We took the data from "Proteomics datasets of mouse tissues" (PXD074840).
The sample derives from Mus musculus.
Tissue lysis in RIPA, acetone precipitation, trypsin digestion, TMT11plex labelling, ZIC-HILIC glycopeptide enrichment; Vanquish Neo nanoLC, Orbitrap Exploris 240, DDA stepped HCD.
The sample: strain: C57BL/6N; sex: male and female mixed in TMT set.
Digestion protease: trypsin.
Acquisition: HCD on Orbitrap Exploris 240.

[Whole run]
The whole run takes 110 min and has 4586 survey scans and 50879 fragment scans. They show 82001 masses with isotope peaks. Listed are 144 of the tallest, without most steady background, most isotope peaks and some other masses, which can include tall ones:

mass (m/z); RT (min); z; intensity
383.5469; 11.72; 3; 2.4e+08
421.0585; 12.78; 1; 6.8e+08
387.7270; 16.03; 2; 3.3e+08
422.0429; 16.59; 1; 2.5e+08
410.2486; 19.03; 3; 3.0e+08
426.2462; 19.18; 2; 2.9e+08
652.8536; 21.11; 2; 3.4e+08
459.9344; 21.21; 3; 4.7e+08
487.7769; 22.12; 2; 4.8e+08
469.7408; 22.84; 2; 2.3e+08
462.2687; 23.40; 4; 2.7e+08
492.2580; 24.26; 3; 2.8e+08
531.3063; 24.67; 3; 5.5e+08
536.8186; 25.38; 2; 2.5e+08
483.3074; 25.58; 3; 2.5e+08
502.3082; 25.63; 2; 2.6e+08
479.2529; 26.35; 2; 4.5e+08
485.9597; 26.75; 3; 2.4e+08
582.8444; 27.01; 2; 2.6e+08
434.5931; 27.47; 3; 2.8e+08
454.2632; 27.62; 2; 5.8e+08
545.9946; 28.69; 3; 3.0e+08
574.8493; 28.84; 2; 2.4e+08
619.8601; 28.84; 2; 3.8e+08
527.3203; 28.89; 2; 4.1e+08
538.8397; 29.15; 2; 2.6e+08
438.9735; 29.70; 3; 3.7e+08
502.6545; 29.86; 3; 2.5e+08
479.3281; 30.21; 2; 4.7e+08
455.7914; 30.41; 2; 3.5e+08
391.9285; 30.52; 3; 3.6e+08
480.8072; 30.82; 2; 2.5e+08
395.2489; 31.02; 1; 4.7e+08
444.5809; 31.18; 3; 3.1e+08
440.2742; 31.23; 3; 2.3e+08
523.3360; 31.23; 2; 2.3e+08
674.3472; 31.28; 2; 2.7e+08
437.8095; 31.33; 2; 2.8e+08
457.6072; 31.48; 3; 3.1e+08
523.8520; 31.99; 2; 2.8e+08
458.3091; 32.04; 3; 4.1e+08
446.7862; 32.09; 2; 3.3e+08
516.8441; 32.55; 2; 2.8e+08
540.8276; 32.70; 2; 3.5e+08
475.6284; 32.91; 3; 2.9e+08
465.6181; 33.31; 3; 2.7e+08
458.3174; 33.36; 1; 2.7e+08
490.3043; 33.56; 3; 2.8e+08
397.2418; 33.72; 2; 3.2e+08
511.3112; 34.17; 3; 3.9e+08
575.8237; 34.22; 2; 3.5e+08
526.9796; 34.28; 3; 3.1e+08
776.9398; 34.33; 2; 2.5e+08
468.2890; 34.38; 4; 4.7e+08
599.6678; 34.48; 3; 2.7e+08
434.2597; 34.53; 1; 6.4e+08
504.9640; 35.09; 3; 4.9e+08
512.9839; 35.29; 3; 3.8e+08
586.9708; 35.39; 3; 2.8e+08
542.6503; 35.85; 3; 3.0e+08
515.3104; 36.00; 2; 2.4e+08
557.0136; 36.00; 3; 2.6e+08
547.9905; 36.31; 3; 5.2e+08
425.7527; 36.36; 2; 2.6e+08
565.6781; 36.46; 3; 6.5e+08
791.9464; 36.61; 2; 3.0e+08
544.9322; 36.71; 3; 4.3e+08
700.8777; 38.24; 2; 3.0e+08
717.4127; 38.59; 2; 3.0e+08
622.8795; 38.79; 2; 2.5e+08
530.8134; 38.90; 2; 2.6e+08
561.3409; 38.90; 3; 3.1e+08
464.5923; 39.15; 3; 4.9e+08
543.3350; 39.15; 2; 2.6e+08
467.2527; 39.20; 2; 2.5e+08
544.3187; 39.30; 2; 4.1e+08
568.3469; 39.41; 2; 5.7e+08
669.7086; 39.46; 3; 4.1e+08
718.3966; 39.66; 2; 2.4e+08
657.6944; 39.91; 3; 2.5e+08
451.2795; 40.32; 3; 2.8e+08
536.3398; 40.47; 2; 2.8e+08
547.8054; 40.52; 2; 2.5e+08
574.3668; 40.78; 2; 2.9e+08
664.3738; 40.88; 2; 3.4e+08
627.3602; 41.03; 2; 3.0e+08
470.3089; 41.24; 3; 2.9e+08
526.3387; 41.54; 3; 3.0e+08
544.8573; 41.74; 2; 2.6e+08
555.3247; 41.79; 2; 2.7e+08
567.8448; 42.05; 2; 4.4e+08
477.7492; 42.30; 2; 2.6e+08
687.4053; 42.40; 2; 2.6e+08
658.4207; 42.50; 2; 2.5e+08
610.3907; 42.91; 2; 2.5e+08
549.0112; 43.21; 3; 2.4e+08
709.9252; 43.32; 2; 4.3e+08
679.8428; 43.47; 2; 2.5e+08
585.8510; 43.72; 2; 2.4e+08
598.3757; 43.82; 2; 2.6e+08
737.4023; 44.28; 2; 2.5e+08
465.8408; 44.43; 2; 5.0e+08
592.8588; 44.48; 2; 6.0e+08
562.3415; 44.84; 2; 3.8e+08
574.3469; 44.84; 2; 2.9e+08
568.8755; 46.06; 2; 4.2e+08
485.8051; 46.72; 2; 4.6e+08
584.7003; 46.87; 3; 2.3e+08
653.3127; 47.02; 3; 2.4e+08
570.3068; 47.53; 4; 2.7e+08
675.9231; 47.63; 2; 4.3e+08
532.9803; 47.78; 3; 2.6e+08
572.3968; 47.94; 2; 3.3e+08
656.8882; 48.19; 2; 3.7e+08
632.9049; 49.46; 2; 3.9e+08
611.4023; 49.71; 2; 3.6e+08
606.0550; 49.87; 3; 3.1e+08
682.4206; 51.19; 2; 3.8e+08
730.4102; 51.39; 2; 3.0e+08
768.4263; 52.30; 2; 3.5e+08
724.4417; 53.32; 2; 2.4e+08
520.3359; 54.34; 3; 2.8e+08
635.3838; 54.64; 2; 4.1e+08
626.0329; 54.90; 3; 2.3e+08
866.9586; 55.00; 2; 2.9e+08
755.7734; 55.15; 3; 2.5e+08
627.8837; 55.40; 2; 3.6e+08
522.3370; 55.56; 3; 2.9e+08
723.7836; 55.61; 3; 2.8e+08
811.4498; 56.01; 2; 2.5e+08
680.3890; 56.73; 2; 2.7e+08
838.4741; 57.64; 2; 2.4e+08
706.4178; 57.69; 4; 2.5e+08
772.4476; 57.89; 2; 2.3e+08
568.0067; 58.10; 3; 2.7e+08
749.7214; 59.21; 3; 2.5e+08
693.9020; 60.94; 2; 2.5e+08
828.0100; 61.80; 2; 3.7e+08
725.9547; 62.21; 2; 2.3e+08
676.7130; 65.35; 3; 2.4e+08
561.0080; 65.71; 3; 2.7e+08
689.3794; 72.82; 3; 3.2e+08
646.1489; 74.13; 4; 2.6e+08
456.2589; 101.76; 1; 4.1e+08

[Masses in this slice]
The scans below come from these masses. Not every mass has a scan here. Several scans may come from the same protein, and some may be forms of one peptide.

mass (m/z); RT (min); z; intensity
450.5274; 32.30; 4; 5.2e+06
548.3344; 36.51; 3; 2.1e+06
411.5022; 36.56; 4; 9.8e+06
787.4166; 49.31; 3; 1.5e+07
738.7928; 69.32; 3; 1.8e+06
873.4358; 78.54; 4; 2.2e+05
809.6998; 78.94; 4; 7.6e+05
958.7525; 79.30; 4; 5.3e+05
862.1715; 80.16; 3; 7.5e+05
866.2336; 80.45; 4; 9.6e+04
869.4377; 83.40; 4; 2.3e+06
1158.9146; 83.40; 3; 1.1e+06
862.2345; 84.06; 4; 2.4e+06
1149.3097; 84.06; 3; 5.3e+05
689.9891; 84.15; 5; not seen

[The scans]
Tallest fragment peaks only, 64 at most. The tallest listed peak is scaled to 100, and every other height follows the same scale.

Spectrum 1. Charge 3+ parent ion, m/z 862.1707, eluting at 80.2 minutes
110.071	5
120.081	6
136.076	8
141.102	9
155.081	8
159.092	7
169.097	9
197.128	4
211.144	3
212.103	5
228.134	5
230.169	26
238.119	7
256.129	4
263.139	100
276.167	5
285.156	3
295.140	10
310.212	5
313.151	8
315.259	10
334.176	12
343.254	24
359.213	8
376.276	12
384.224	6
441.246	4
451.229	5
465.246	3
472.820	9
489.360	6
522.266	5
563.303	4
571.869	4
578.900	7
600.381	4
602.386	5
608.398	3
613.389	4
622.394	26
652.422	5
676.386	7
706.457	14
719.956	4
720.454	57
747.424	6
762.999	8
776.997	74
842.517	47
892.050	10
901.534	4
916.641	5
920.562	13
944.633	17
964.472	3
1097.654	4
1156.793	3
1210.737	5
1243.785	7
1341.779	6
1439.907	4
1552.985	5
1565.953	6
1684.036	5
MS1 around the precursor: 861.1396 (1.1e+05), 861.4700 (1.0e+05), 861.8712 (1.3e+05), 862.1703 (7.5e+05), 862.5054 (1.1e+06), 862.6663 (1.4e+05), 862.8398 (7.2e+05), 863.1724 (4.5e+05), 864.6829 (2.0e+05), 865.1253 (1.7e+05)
Fragment matches: y2 +PF = 263.139 | y3 +A = 334.176 | b1 +[+229.1629]-L = 343.254 | b4 +PFK[+229.1629] = 944.633 | b4²⁺ = 472.820 | b6²⁺ +PT = 571.869 | b7 +T = 1243.785 | b7²⁺ = 622.394 | b9 +PV = 1439.907 | b9²⁺ = 720.454 | b10 +I = 1552.985 | b10²⁺ = 776.997 | b11 +M = 1684.036 | b11²⁺ = 842.517 | b12²⁺ +V = 892.050 | b13²⁺ +G = 920.562 | b7-H2O²⁺ = 613.389 | a1 = 315.259 | a4 = 916.641 | AP-CO internal = 141.102 | GP internal = 155.081 | AP internal = 169.097 | PV internal = 197.128 | GPG internal = 212.103 | GVA internal = 228.134 | PGT-H2O internal = 238.119 | PGT internal = 256.129 | PVI internal = 310.212 | GPGT internal = 313.151 | PFK[+229.1629] internal = 602.386 | PFK[+229.1629]PTT internal = 901.534 | imm F = 120.081 | intact tag = 230.169
Call: [+229.1629]-LPFK[+229.1629]PTTPVIMVGPGTGVAPF (prob. 99%)

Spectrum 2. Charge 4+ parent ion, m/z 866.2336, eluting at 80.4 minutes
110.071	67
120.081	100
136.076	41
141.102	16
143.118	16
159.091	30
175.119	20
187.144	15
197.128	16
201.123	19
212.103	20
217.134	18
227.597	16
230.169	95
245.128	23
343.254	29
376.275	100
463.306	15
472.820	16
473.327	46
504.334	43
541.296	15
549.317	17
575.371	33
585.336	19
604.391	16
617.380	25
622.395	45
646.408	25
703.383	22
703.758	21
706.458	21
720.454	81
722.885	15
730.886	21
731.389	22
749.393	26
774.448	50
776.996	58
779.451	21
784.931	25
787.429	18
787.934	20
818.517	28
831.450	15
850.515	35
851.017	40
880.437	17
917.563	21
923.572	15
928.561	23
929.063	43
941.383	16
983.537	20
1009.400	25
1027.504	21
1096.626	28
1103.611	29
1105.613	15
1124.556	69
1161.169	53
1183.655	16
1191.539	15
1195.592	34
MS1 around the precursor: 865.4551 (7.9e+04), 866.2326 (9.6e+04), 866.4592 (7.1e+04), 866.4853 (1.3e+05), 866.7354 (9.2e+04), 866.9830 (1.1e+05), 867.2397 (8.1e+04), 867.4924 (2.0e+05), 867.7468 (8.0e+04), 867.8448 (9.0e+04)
Against scan 1, this peptide measures about 877.42 Da heavier. The peaks in common include that scan's b1, b4²⁺, b7²⁺, b9²⁺ and b10²⁺.
Fragment matches: y1 +R = 175.119 | y6 = 749.393 | y7 +M = 880.437 | y8 +F = 1027.504 | y9 +P = 1124.556 | y10 +A = 1195.592 | b1 +[+229.1629]-L = 343.254 | b4²⁺ +PFK[+229.1629] = 472.820 | b7²⁺ +PTT = 622.395 | b9²⁺ +PV = 720.454 | b10²⁺ +I = 776.996 | b11²⁺ +M[+15.9949] = 850.515 | b13²⁺ +VG = 928.561 | y6-H2O = 731.389 | b19-NH3²⁺ = 1161.169 | GPG internal = 212.103 | imm F = 120.081 | intact tag = 230.169 | b11²⁺ 13C = 851.017 | b13²⁺ 13C = 929.063
Call: [+229.1629]-LPFK[+229.1629]PTTPVIM[+15.9949]VGPGTGVAPFMGFIQER (prob. 90%)

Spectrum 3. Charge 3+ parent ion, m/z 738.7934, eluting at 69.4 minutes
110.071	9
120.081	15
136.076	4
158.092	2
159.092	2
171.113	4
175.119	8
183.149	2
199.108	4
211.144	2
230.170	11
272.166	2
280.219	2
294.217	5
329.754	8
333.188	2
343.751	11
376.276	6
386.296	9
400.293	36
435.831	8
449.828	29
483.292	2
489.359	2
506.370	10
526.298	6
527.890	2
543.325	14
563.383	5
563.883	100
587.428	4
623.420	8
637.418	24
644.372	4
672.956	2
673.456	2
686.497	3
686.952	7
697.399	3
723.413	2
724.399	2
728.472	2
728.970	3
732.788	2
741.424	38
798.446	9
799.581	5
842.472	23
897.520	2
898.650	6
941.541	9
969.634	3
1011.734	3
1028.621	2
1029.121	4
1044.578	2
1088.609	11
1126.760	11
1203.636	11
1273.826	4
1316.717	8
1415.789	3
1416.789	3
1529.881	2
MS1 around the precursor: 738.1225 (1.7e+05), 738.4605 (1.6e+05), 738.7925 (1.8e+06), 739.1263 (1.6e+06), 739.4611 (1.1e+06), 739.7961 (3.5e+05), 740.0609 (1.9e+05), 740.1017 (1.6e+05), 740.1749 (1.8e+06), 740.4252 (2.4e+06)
Fragment matches: y1 +R = 175.119 | y3 +GT = 333.188 | y5 +PL = 543.325 | y5²⁺ = 272.166 | y6 +T = 644.372 | y7 +P = 741.424 | y8 +T = 842.472 | y9 +V = 941.541 | y10 +F = 1088.609 | y11 +D = 1203.636 | y12 +L = 1316.717 | y13 +V = 1415.789 | b1 +[+229.1629]-K[+229.1629] = 587.428 | b1²⁺ = 294.217 | b2 +V = 686.497 | b2²⁺ = 343.751 | b3 +L = 799.581 | b3²⁺ = 400.293 | b4 +V = 898.650 | b4²⁺ = 449.828 | b5 +L = 1011.734 | b5²⁺ = 506.370 | b6 +D = 1126.760 | b6²⁺ = 563.883 | b7 +F = 1273.826 | b7²⁺ = 637.418 | b8²⁺ +V = 686.952 | y1-NH3 = 158.092 | y5-NH3 = 526.298 | y7-H2O = 723.413 | y7-NH3 = 724.399 | b9-H2O²⁺ = 728.472 | parent-H2O³⁺ = 732.788 | LG internal = 171.113 | PL-CO internal = 183.149 | TP internal = 199.108 | PL internal = 211.144 | imm F = 120.081 | intact tag = 230.170 | b9-H2O²⁺ 13C = 728.970 | y13 13C = 1416.789
Call: [+229.1629]-K[+229.1629]VLVLDFVTPTPLGTR (prob. 99%)

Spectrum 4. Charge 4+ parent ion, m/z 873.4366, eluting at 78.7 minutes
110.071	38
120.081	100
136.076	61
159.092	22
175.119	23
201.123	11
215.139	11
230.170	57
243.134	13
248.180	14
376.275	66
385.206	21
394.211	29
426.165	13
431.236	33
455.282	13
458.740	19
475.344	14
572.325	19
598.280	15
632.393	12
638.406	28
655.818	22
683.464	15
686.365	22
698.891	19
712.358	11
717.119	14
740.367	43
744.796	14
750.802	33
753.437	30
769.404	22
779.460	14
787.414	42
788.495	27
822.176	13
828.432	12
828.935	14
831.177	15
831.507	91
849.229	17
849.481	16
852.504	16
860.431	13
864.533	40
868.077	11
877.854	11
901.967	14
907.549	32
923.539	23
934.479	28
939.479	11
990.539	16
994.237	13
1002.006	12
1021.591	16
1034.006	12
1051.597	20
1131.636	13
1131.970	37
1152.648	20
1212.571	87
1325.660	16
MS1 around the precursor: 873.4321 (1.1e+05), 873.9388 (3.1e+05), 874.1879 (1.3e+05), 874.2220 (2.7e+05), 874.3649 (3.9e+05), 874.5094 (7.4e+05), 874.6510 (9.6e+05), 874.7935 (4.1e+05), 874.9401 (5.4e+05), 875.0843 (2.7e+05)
Fragment matches: y1 +K[+229.1629] = 376.275 | y2 +V = 475.344 | y3 +Y = 638.406 | y4 +D = 753.437 | y5 +V = 852.504 | y6 +A = 923.539 | y7 +Q = 1051.597 | y8 +T = 1152.648 | y13²⁺ = 860.431 | y16²⁺ +AEF = 1034.006 | b3 +[+229.1629]-DVQ = 572.325 | b4 +N = 686.365 | b5 +T = 787.414 | b6 +F = 934.479 | b8 +YD = 1212.571 | b9 +I = 1325.660 | y13-CH4SO²⁺ = 828.432 | y16-CH4SO²⁺ = 1002.006 | b5-H2O = 769.404 | FYD internal = 426.165 | imm H = 110.071 | imm F = 120.081 | imm Y = 136.076 | intact tag = 230.170 | y13-CH4SO²⁺ 13C = 828.935
Call: [+229.1629]-DVQNTFYDIVAEFGPM[+15.9949]EHTQAVDYVK[+229.1629] (prob. 99%)

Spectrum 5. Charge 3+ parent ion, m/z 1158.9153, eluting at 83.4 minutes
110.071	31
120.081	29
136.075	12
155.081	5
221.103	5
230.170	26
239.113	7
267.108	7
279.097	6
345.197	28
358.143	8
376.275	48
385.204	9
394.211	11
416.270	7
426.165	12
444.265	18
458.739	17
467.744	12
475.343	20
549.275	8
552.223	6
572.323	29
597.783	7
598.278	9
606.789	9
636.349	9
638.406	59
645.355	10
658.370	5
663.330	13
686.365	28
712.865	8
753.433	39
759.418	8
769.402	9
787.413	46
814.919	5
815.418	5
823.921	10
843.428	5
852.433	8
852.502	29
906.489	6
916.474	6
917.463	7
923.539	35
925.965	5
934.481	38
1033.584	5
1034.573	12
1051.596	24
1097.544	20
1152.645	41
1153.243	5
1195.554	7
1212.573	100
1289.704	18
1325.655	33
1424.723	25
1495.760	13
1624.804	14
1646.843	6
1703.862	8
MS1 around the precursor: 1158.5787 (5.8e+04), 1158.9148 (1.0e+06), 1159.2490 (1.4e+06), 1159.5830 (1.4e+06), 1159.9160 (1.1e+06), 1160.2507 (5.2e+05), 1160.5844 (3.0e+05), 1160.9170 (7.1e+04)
Relative to scan 4, this peptide measures about 15.99 Da lighter. The peaks in common include scan 4's y1, y2, y3, y4, y5, y6, y7 and y8. Shifted by that mass, divided by the ion's charge: that scan's y13²⁺ to 852.433.
Fragment matches: y1 +K[+229.1629] = 376.275 | y2 +V = 475.343 | y3 +Y = 638.406 | y4 +D = 753.433 | y5 +V = 852.502 | y6 +A = 923.539 | y7 +Q = 1051.596 | y8 +T = 1152.645 | y9 +H = 1289.704 | y9²⁺ = 645.355 | y12 +PME = 1646.843 | y12²⁺ = 823.921 | y13 +G = 1703.862 | y13²⁺ = 852.433 | y14²⁺ +F = 925.965 | b1 +[+229.1629]-D = 345.197 | b2 +V = 444.265 | b3 +Q = 572.323 | b4 +N = 686.365 | b5 +T = 787.413 | b6 +F = 934.481 | b7 +Y = 1097.544 | b8 +D = 1212.573 | b9 +I = 1325.655 | b10 +V = 1424.723 | b11 +A = 1495.760 | b12 +E = 1624.804 | y7-H2O = 1033.584 | y7-NH3 = 1034.573 | y9-H2O²⁺ = 636.349 | y12-H2O²⁺ = 814.919 | y13-H2O²⁺ = 843.428 | b5-H2O = 769.402 | b6-H2O = 916.474 | b6-NH3 = 917.463 | b8-NH3 = 1195.554 | a2 = 416.270 | a4 = 658.370 | a5 = 759.418 | a6 = 906.489 | parent-NH3³⁺ = 1153.243 | GP internal = 155.081 | HT-H2O internal = 221.103 | HT internal = 239.113 | EH internal = 267.108 | YD internal = 279.097 | PME internal = 358.143 | FYD internal = 426.165 | imm H = 110.071 | imm F = 120.081 | imm Y = 136.075 | intact tag = 230.170 | y12-H2O²⁺ 13C = 815.418
Call: [+229.1629]-DVQNTFYDIVAEFGPMEHTQAVDYVK[+229.1629] (prob. 99%)

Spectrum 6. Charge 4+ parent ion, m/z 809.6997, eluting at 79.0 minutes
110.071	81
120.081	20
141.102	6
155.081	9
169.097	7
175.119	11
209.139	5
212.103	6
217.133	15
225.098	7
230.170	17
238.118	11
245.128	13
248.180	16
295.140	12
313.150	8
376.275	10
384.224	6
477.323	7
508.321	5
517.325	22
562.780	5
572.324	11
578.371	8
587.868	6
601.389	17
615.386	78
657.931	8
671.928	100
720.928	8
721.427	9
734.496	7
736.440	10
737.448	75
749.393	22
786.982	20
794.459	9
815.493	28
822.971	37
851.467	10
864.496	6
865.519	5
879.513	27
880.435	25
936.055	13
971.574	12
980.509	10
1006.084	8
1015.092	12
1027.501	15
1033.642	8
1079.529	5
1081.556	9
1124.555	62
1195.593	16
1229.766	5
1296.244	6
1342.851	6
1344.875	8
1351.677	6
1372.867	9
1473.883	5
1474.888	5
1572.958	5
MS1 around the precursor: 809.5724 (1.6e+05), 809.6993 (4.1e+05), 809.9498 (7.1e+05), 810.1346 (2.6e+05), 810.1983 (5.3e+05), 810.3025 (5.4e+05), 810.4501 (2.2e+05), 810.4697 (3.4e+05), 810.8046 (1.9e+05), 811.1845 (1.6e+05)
Against scan 2, this peptide measures about 226.14 Da lighter. Recurring here: that scan's y1, y6, y7, y8, y9 and y10. Moved by the same mass, divided by the ion's charge: scan 2's b11²⁺ to 737.448 (b9²⁺ here), b13²⁺ to 815.493 (b11²⁺ here).
Fragment matches: y1 +R = 175.119 | y6 = 749.393 | y7 +M = 880.435 | y8 +F = 1027.501 | y9 +P = 1124.555 | y9²⁺ = 562.780 | y10 +A = 1195.593 | y12 +GV = 1351.677 | b2 +[+229.1629]-FK[+229.1629] = 734.496 | b5 +PTT = 1033.642 | b5²⁺ = 517.325 | b7 +PV = 1229.766 | b7²⁺ = 615.386 | b8 +I = 1342.851 | b8²⁺ = 671.928 | b9 +M = 1473.883 | b9²⁺ = 737.448 | b10 +V = 1572.958 | b10²⁺ = 786.982 | b11²⁺ +G = 815.493 | b5-H2O²⁺ = 508.321 | AP-CO internal = 141.102 | GP internal = 155.081 | AP internal = 169.097 | GPG internal = 212.103 | PF-CO internal = 217.133 | PF internal = 245.128 | GPGT internal = 313.150 | imm F = 120.081 | intact tag = 230.170 | b9 13C = 1474.888
Call: [+229.1629]-FK[+229.1629]PTTPVIMVGPGTGVAPFMGFIQER (prob. 99%)

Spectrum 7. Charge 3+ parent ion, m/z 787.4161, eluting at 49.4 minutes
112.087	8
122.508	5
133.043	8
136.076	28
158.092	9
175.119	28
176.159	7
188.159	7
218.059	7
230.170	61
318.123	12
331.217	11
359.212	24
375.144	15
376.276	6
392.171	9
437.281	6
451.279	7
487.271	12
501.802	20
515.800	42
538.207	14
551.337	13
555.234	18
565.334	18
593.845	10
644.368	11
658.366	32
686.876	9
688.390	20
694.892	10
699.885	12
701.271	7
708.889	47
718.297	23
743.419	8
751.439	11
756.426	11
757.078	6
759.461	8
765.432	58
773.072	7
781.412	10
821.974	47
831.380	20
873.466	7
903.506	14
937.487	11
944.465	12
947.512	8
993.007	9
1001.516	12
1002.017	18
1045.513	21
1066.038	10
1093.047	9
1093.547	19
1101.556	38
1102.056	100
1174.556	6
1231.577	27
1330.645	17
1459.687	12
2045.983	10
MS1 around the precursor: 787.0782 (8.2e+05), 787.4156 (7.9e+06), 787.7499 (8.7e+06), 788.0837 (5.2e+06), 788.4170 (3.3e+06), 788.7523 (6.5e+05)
Fragment matches: y1 +R = 175.119 | y3 +GC[+57.0215] = 392.171 | y4 +Y = 555.234 | y5 +Y = 718.297 | y6 +L = 831.380 | y7 +L = 944.465 | y8 +T = 1045.513 | y9 +E = 1174.556 | y10 +G = 1231.577 | y11 +V = 1330.645 | y12 +E = 1459.687 | y14²⁺ +GK[+229.1629] = 937.487 | y15²⁺ +Q = 1001.516 | b1 +[+229.1629]-E = 359.212 | b2 +Q = 487.271 | b4²⁺ +GK[+229.1629] = 451.279 | b5²⁺ +E = 515.800 | b6²⁺ +V = 565.334 | b7²⁺ +G = 593.845 | b8²⁺ +E = 658.366 | b9²⁺ +T = 708.889 | b10²⁺ +L = 765.432 | b11²⁺ +L = 821.974 | b12²⁺ +Y = 903.506 | y1-NH3 = 158.092 | y2-NH3 = 318.123 | y3-NH3 = 375.144 | y4-NH3 = 538.207 | y5-NH3 = 701.271 | y15-NH3²⁺ = 993.007 | b9-H2O²⁺ = 699.885 | b10-H2O²⁺ = 756.426 | a1 = 331.217 | parent-H2O³⁺ = 781.412 | GC[+57.0215] internal = 218.059 | imm R-NH3 = 112.087 | imm C(cam) = 133.043 | imm Y = 136.076 | intact tag = 230.170 | y15²⁺ 13C = 1002.017
Call: [+229.1629]-EQGK[+229.1629]EVGETLLYYGC[+57.0215]R (prob. 99%)

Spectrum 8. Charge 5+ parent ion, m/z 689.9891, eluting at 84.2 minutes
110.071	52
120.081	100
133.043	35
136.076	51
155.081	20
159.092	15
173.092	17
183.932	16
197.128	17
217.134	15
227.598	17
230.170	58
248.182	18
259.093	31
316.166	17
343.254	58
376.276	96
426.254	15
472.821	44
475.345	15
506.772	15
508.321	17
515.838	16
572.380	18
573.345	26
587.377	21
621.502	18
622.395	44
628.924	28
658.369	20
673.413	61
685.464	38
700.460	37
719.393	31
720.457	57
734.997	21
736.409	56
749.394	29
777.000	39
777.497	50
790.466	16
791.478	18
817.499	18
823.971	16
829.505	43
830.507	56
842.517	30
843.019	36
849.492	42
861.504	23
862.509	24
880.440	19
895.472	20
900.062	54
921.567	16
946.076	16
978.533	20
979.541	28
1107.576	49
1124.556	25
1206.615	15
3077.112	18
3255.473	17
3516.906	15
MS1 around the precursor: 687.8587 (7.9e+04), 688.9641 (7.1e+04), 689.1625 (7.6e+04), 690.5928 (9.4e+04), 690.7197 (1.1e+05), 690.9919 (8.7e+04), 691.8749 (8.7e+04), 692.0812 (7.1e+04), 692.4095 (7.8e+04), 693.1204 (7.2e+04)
Relative to scan 2, this peptide measures about 16.00 Da lighter. Shared peaks include scan 2's b1, b4²⁺, b7²⁺, b9²⁺, b10²⁺, y6, y7 and y9. Shifted by that mass, divided by the ion's charge: scan 2's b11²⁺ to 842.517.
Fragment matches: y6 = 749.394 | y7 +M = 880.440 | y9 +PF = 1124.556 | b1 +[+229.1629]-L = 343.254 | b3 +PF = 587.377 | b4²⁺ +K[+229.1629] = 472.821 | b7²⁺ +PTT = 622.395 | b9²⁺ +PV = 720.457 | b10²⁺ +I = 777.000 | b11²⁺ +M = 842.517 | APF internal = 316.166 | imm F = 120.081 | intact tag = 230.170 | b10²⁺ 13C = 777.497 | b11²⁺ 13C = 843.019
Call: [+229.1629]-LPFK[+229.1629]PTTPVIMVGPGTGVAPFMGFIQER (prob. 90%)

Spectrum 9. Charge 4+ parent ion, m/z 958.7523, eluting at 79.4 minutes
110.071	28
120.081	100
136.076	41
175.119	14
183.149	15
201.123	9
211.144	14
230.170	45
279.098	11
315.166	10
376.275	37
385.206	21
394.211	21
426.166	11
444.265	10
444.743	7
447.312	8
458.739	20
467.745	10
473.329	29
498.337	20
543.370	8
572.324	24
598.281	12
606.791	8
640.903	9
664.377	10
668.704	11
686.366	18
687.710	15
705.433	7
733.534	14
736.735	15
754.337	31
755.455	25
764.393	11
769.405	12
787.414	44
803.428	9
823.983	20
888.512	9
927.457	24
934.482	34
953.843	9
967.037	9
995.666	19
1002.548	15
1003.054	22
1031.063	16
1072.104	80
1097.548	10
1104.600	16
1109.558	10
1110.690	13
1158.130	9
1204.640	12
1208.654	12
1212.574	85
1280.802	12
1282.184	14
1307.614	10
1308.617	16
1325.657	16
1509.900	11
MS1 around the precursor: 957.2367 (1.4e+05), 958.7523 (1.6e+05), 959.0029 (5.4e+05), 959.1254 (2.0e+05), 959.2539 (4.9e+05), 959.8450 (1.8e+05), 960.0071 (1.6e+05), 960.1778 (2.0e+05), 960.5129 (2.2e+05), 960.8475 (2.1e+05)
Against scan 5, this peptide measures about 357.26 Da heavier. Shared peaks include scan 5's b3, b4, b5, b6, b7, b8, b9 and y1. Moved by the same mass, divided by the ion's charge: scan 5's y3 to 995.666 (y4 here), y4 to 1110.690 (y5 here), y6 to 1280.802 (y7 here), y8 to 1509.900 (y9 here), y9²⁺ to 823.983 (y10²⁺ here).
Fragment matches: y1 +K[+229.1629] = 376.275 | y2 +K[+229.1629] = 733.534 | y4 +YV = 995.666 | y4²⁺ = 498.337 | y5 +D = 1110.690 | y7 +AV = 1280.802 | y7²⁺ = 640.903 | y9 +TQ = 1509.900 | y9²⁺ = 755.455 | y10²⁺ +H = 823.983 | y11²⁺ +E = 888.512 | y13²⁺ +PM = 1002.548 | y13³⁺ = 668.704 | y14²⁺ +G = 1031.063 | y14³⁺ = 687.710 | y15²⁺ +F = 1104.600 | y15³⁺ = 736.735 | y17²⁺ +AE = 1204.640 | y17³⁺ = 803.428 | b2 +[+229.1629]-DV = 444.265 | b3 +Q = 572.324 | b4 +N = 686.366 | b5 +T = 787.414 | b6 +F = 934.482 | b7 +Y = 1097.548 | b8 +D = 1212.574 | b9 +I = 1325.657 | b5-H2O = 769.405 | YD internal = 279.098 | FYD internal = 426.166 | imm H = 110.071 | imm F = 120.081 | imm Y = 136.076 | intact tag = 230.170 | y13²⁺ 13C = 1003.054
Call: [+229.1629]-DVQNTFYDIVAEFGPMEHTQAVDYVK[+229.1629]K[+229.1629] (prob. 99%)

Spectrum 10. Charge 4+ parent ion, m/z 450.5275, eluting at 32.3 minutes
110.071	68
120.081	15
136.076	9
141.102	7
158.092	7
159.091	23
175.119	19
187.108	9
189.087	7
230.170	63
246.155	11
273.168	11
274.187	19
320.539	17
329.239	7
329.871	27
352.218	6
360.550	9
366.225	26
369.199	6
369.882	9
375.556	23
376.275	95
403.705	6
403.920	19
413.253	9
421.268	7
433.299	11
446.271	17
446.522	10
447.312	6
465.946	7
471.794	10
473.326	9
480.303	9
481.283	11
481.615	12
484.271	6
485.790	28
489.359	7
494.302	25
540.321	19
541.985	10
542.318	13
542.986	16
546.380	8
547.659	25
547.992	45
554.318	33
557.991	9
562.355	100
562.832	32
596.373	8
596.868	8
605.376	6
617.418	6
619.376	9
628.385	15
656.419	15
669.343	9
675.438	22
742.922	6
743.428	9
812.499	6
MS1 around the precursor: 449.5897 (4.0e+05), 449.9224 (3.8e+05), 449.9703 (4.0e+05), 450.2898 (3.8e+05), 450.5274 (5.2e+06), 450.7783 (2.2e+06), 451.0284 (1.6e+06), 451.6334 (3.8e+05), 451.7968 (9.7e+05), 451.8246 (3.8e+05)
Fragment matches: y1 +K[+229.1629] = 376.275 | y2 +W = 562.355 | y3 +L = 675.438 | y4 +H = 812.499 | b4²⁺ = 494.302 | b4³⁺ = 329.871 | b5²⁺ +H = 562.832 | b5³⁺ = 375.556 | b6²⁺ +L = 619.376 | b6³⁺ = 413.253 | y2-NH3²⁺ = 273.168 | b2-NH3 = 484.271 | b3-NH3²⁺ = 421.268 | b4-NH3²⁺ = 485.790 | b5-NH3²⁺ = 554.318 | parent-NH3⁴⁺ = 446.271 | imm H = 110.071 | imm W = 159.091 | intact tag = 230.170 | parent-NH3⁴⁺ 13C = 446.522
Call: [+229.1629]-RDK[+229.1629]EHLWK[+229.1629] (prob. 95%)

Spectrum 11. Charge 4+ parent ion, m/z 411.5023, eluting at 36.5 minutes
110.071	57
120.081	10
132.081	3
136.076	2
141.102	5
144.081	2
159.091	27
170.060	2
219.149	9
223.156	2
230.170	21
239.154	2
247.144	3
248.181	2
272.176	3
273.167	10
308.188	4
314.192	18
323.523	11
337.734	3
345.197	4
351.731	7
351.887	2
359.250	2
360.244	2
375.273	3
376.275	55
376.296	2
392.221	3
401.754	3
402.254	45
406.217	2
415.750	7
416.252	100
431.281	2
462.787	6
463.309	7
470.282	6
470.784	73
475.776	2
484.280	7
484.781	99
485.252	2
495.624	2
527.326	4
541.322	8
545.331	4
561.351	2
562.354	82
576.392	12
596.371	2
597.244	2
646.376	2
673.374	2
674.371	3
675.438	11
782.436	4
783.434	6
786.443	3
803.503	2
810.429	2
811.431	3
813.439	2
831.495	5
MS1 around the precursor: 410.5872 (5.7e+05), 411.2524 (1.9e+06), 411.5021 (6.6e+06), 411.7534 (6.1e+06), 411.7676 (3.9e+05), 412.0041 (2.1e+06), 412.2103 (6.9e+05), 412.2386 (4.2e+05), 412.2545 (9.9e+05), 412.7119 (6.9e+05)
Compared with scan 10, this peptide measures about 156.10 Da lighter. Shared peaks include that scan's y1, y2 and y3. Moved by the same mass, divided by the ion's charge: that scan's b4²⁺ to 416.252 (b3²⁺ here), b5²⁺ to 484.781 (b4²⁺ here), b5³⁺ to 323.523 (b4³⁺ here), b6²⁺ to 541.322 (b5²⁺ here).
Fragment matches: y1 +K[+229.1629] = 376.275 | y2 +W = 562.354 | y3 +L = 675.438 | b1 +[+229.1629]-D = 345.197 | b2²⁺ +K[+229.1629] = 351.731 | b3 +E = 831.495 | b3²⁺ = 416.252 | b4²⁺ +H = 484.781 | b4³⁺ = 323.523 | b5²⁺ +L = 541.322 | y1-NH3 = 359.250 | y2-NH3 = 545.331 | y2-NH3²⁺ = 273.167 | b4-H2O²⁺ = 475.776 | a3 = 803.503 | imm H = 110.071 | imm W = 159.091 | intact tag = 230.170
Call: [+229.1629]-DK[+229.1629]EHLWK[+229.1629] (prob. 99%)

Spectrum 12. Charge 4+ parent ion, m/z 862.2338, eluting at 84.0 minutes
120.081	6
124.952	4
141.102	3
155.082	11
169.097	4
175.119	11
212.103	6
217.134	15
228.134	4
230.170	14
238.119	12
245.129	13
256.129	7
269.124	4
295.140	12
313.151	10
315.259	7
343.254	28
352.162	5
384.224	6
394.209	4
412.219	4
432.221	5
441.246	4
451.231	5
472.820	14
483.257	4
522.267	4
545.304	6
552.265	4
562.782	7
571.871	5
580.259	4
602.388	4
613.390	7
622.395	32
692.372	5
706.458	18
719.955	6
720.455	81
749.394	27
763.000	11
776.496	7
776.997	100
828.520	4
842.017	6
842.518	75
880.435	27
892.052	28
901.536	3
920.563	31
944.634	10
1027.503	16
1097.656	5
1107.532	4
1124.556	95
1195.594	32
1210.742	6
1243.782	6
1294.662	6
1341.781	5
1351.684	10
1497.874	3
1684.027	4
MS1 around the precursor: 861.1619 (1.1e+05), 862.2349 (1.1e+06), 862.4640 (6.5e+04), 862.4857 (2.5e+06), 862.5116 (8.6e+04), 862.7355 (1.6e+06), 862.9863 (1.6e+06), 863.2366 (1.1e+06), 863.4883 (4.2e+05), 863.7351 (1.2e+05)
The same neutral mass as scan 8, at another charge and at about the same time. The peaks in common include scan 8's b4²⁺, b7²⁺, b9²⁺, b10²⁺, b11²⁺, y6, y7 and y9.
Fragment matches: y1 +R = 175.119 | y3 +QE = 432.221 | y4 +I = 545.304 | y5 +F = 692.372 | y6 +G = 749.394 | y7 +M = 880.435 | y8 +F = 1027.503 | y9 +P = 1124.556 | y9²⁺ = 562.782 | y10 +A = 1195.594 | y11 +V = 1294.662 | y12 +G = 1351.684 | b1 +[+229.1629]-L = 343.254 | b4 +PFK[+229.1629] = 944.634 | b4²⁺ = 472.820 | b6²⁺ +PT = 571.871 | b7 +T = 1243.782 | b7²⁺ = 622.395 | b9²⁺ +PV = 720.455 | b10²⁺ +I = 776.997 | b11 +M = 1684.027 | b11²⁺ = 842.518 | b12²⁺ +V = 892.052 | b13²⁺ +G = 920.563 | y9-NH3 = 1107.532 | b7-H2O²⁺ = 613.390 | a1 = 315.259 | AP-CO internal = 141.102 | GP internal = 155.082 | AP internal = 169.097 | GPG internal = 212.103 | PF-CO internal = 217.134 | GVA internal = 228.134 | PGT-H2O internal = 238.119 | PF internal = 245.129 | PGT internal = 256.129 | GPGT internal = 313.151 | PGTGV internal = 412.219 | PGTGVA internal = 483.257 | PFMGF internal = 580.259 | PFK[+229.1629] internal = 602.388 | PFK[+229.1629]PTT internal = 901.536 | imm F = 120.081 | intact tag = 230.170
Call: [+229.1629]-LPFK[+229.1629]PTTPVIMVGPGTGVAPFMGFIQER (prob. 99%)

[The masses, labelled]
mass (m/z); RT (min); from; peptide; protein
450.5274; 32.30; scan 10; [+229.1629]-RDK[+229.1629]EHLWK[+229.1629]; Por
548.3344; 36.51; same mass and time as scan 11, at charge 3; [+229.1629]-DK[+229.1629]EHLWK[+229.1629]; Por
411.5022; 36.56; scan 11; [+229.1629]-DK[+229.1629]EHLWK[+229.1629]; Por
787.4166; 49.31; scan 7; [+229.1629]-EQGK[+229.1629]EVGETLLYYGC[+57.0215]R; Por
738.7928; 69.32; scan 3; [+229.1629]-K[+229.1629]VLVLDFVTPTPLGTR; Txnrd1
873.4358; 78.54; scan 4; [+229.1629]-DVQNTFYDIVAEFGPM[+15.9949]EHTQAVDYVK[+229.1629]; Por
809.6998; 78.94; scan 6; [+229.1629]-FK[+229.1629]PTTPVIMVGPGTGVAPFMGFIQER; Por
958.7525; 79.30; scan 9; [+229.1629]-DVQNTFYDIVAEFGPMEHTQAVDYVK[+229.1629]K[+229.1629]; Por
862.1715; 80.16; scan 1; [+229.1629]-LPFK[+229.1629]PTTPVIMVGPGTGVAPF; Por
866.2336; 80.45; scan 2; [+229.1629]-LPFK[+229.1629]PTTPVIM[+15.9949]VGPGTGVAPFMGFIQER; Por
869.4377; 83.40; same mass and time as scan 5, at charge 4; [+229.1629]-DVQNTFYDIVAEFGPMEHTQAVDYVK[+229.1629]; Por
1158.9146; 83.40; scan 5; [+229.1629]-DVQNTFYDIVAEFGPMEHTQAVDYVK[+229.1629]; Por
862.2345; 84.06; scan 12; [+229.1629]-LPFK[+229.1629]PTTPVIMVGPGTGVAPFMGFIQER; Por
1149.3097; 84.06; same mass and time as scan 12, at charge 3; [+229.1629]-LPFK[+229.1629]PTTPVIMVGPGTGVAPFMGFIQER; Por
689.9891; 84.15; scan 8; [+229.1629]-LPFK[+229.1629]PTTPVIMVGPGTGVAPFMGFIQER; Por

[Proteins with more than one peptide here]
- Scans 1, 2, 4, 5, 6, 7, 8, 9, 10, 11 and 12: 8 peptides of NADPH--cytochrome P450 reductase (Por, P37040). These scans cover residues 520-547, 552-567, 611-618 and 639-665 of its 678 residues.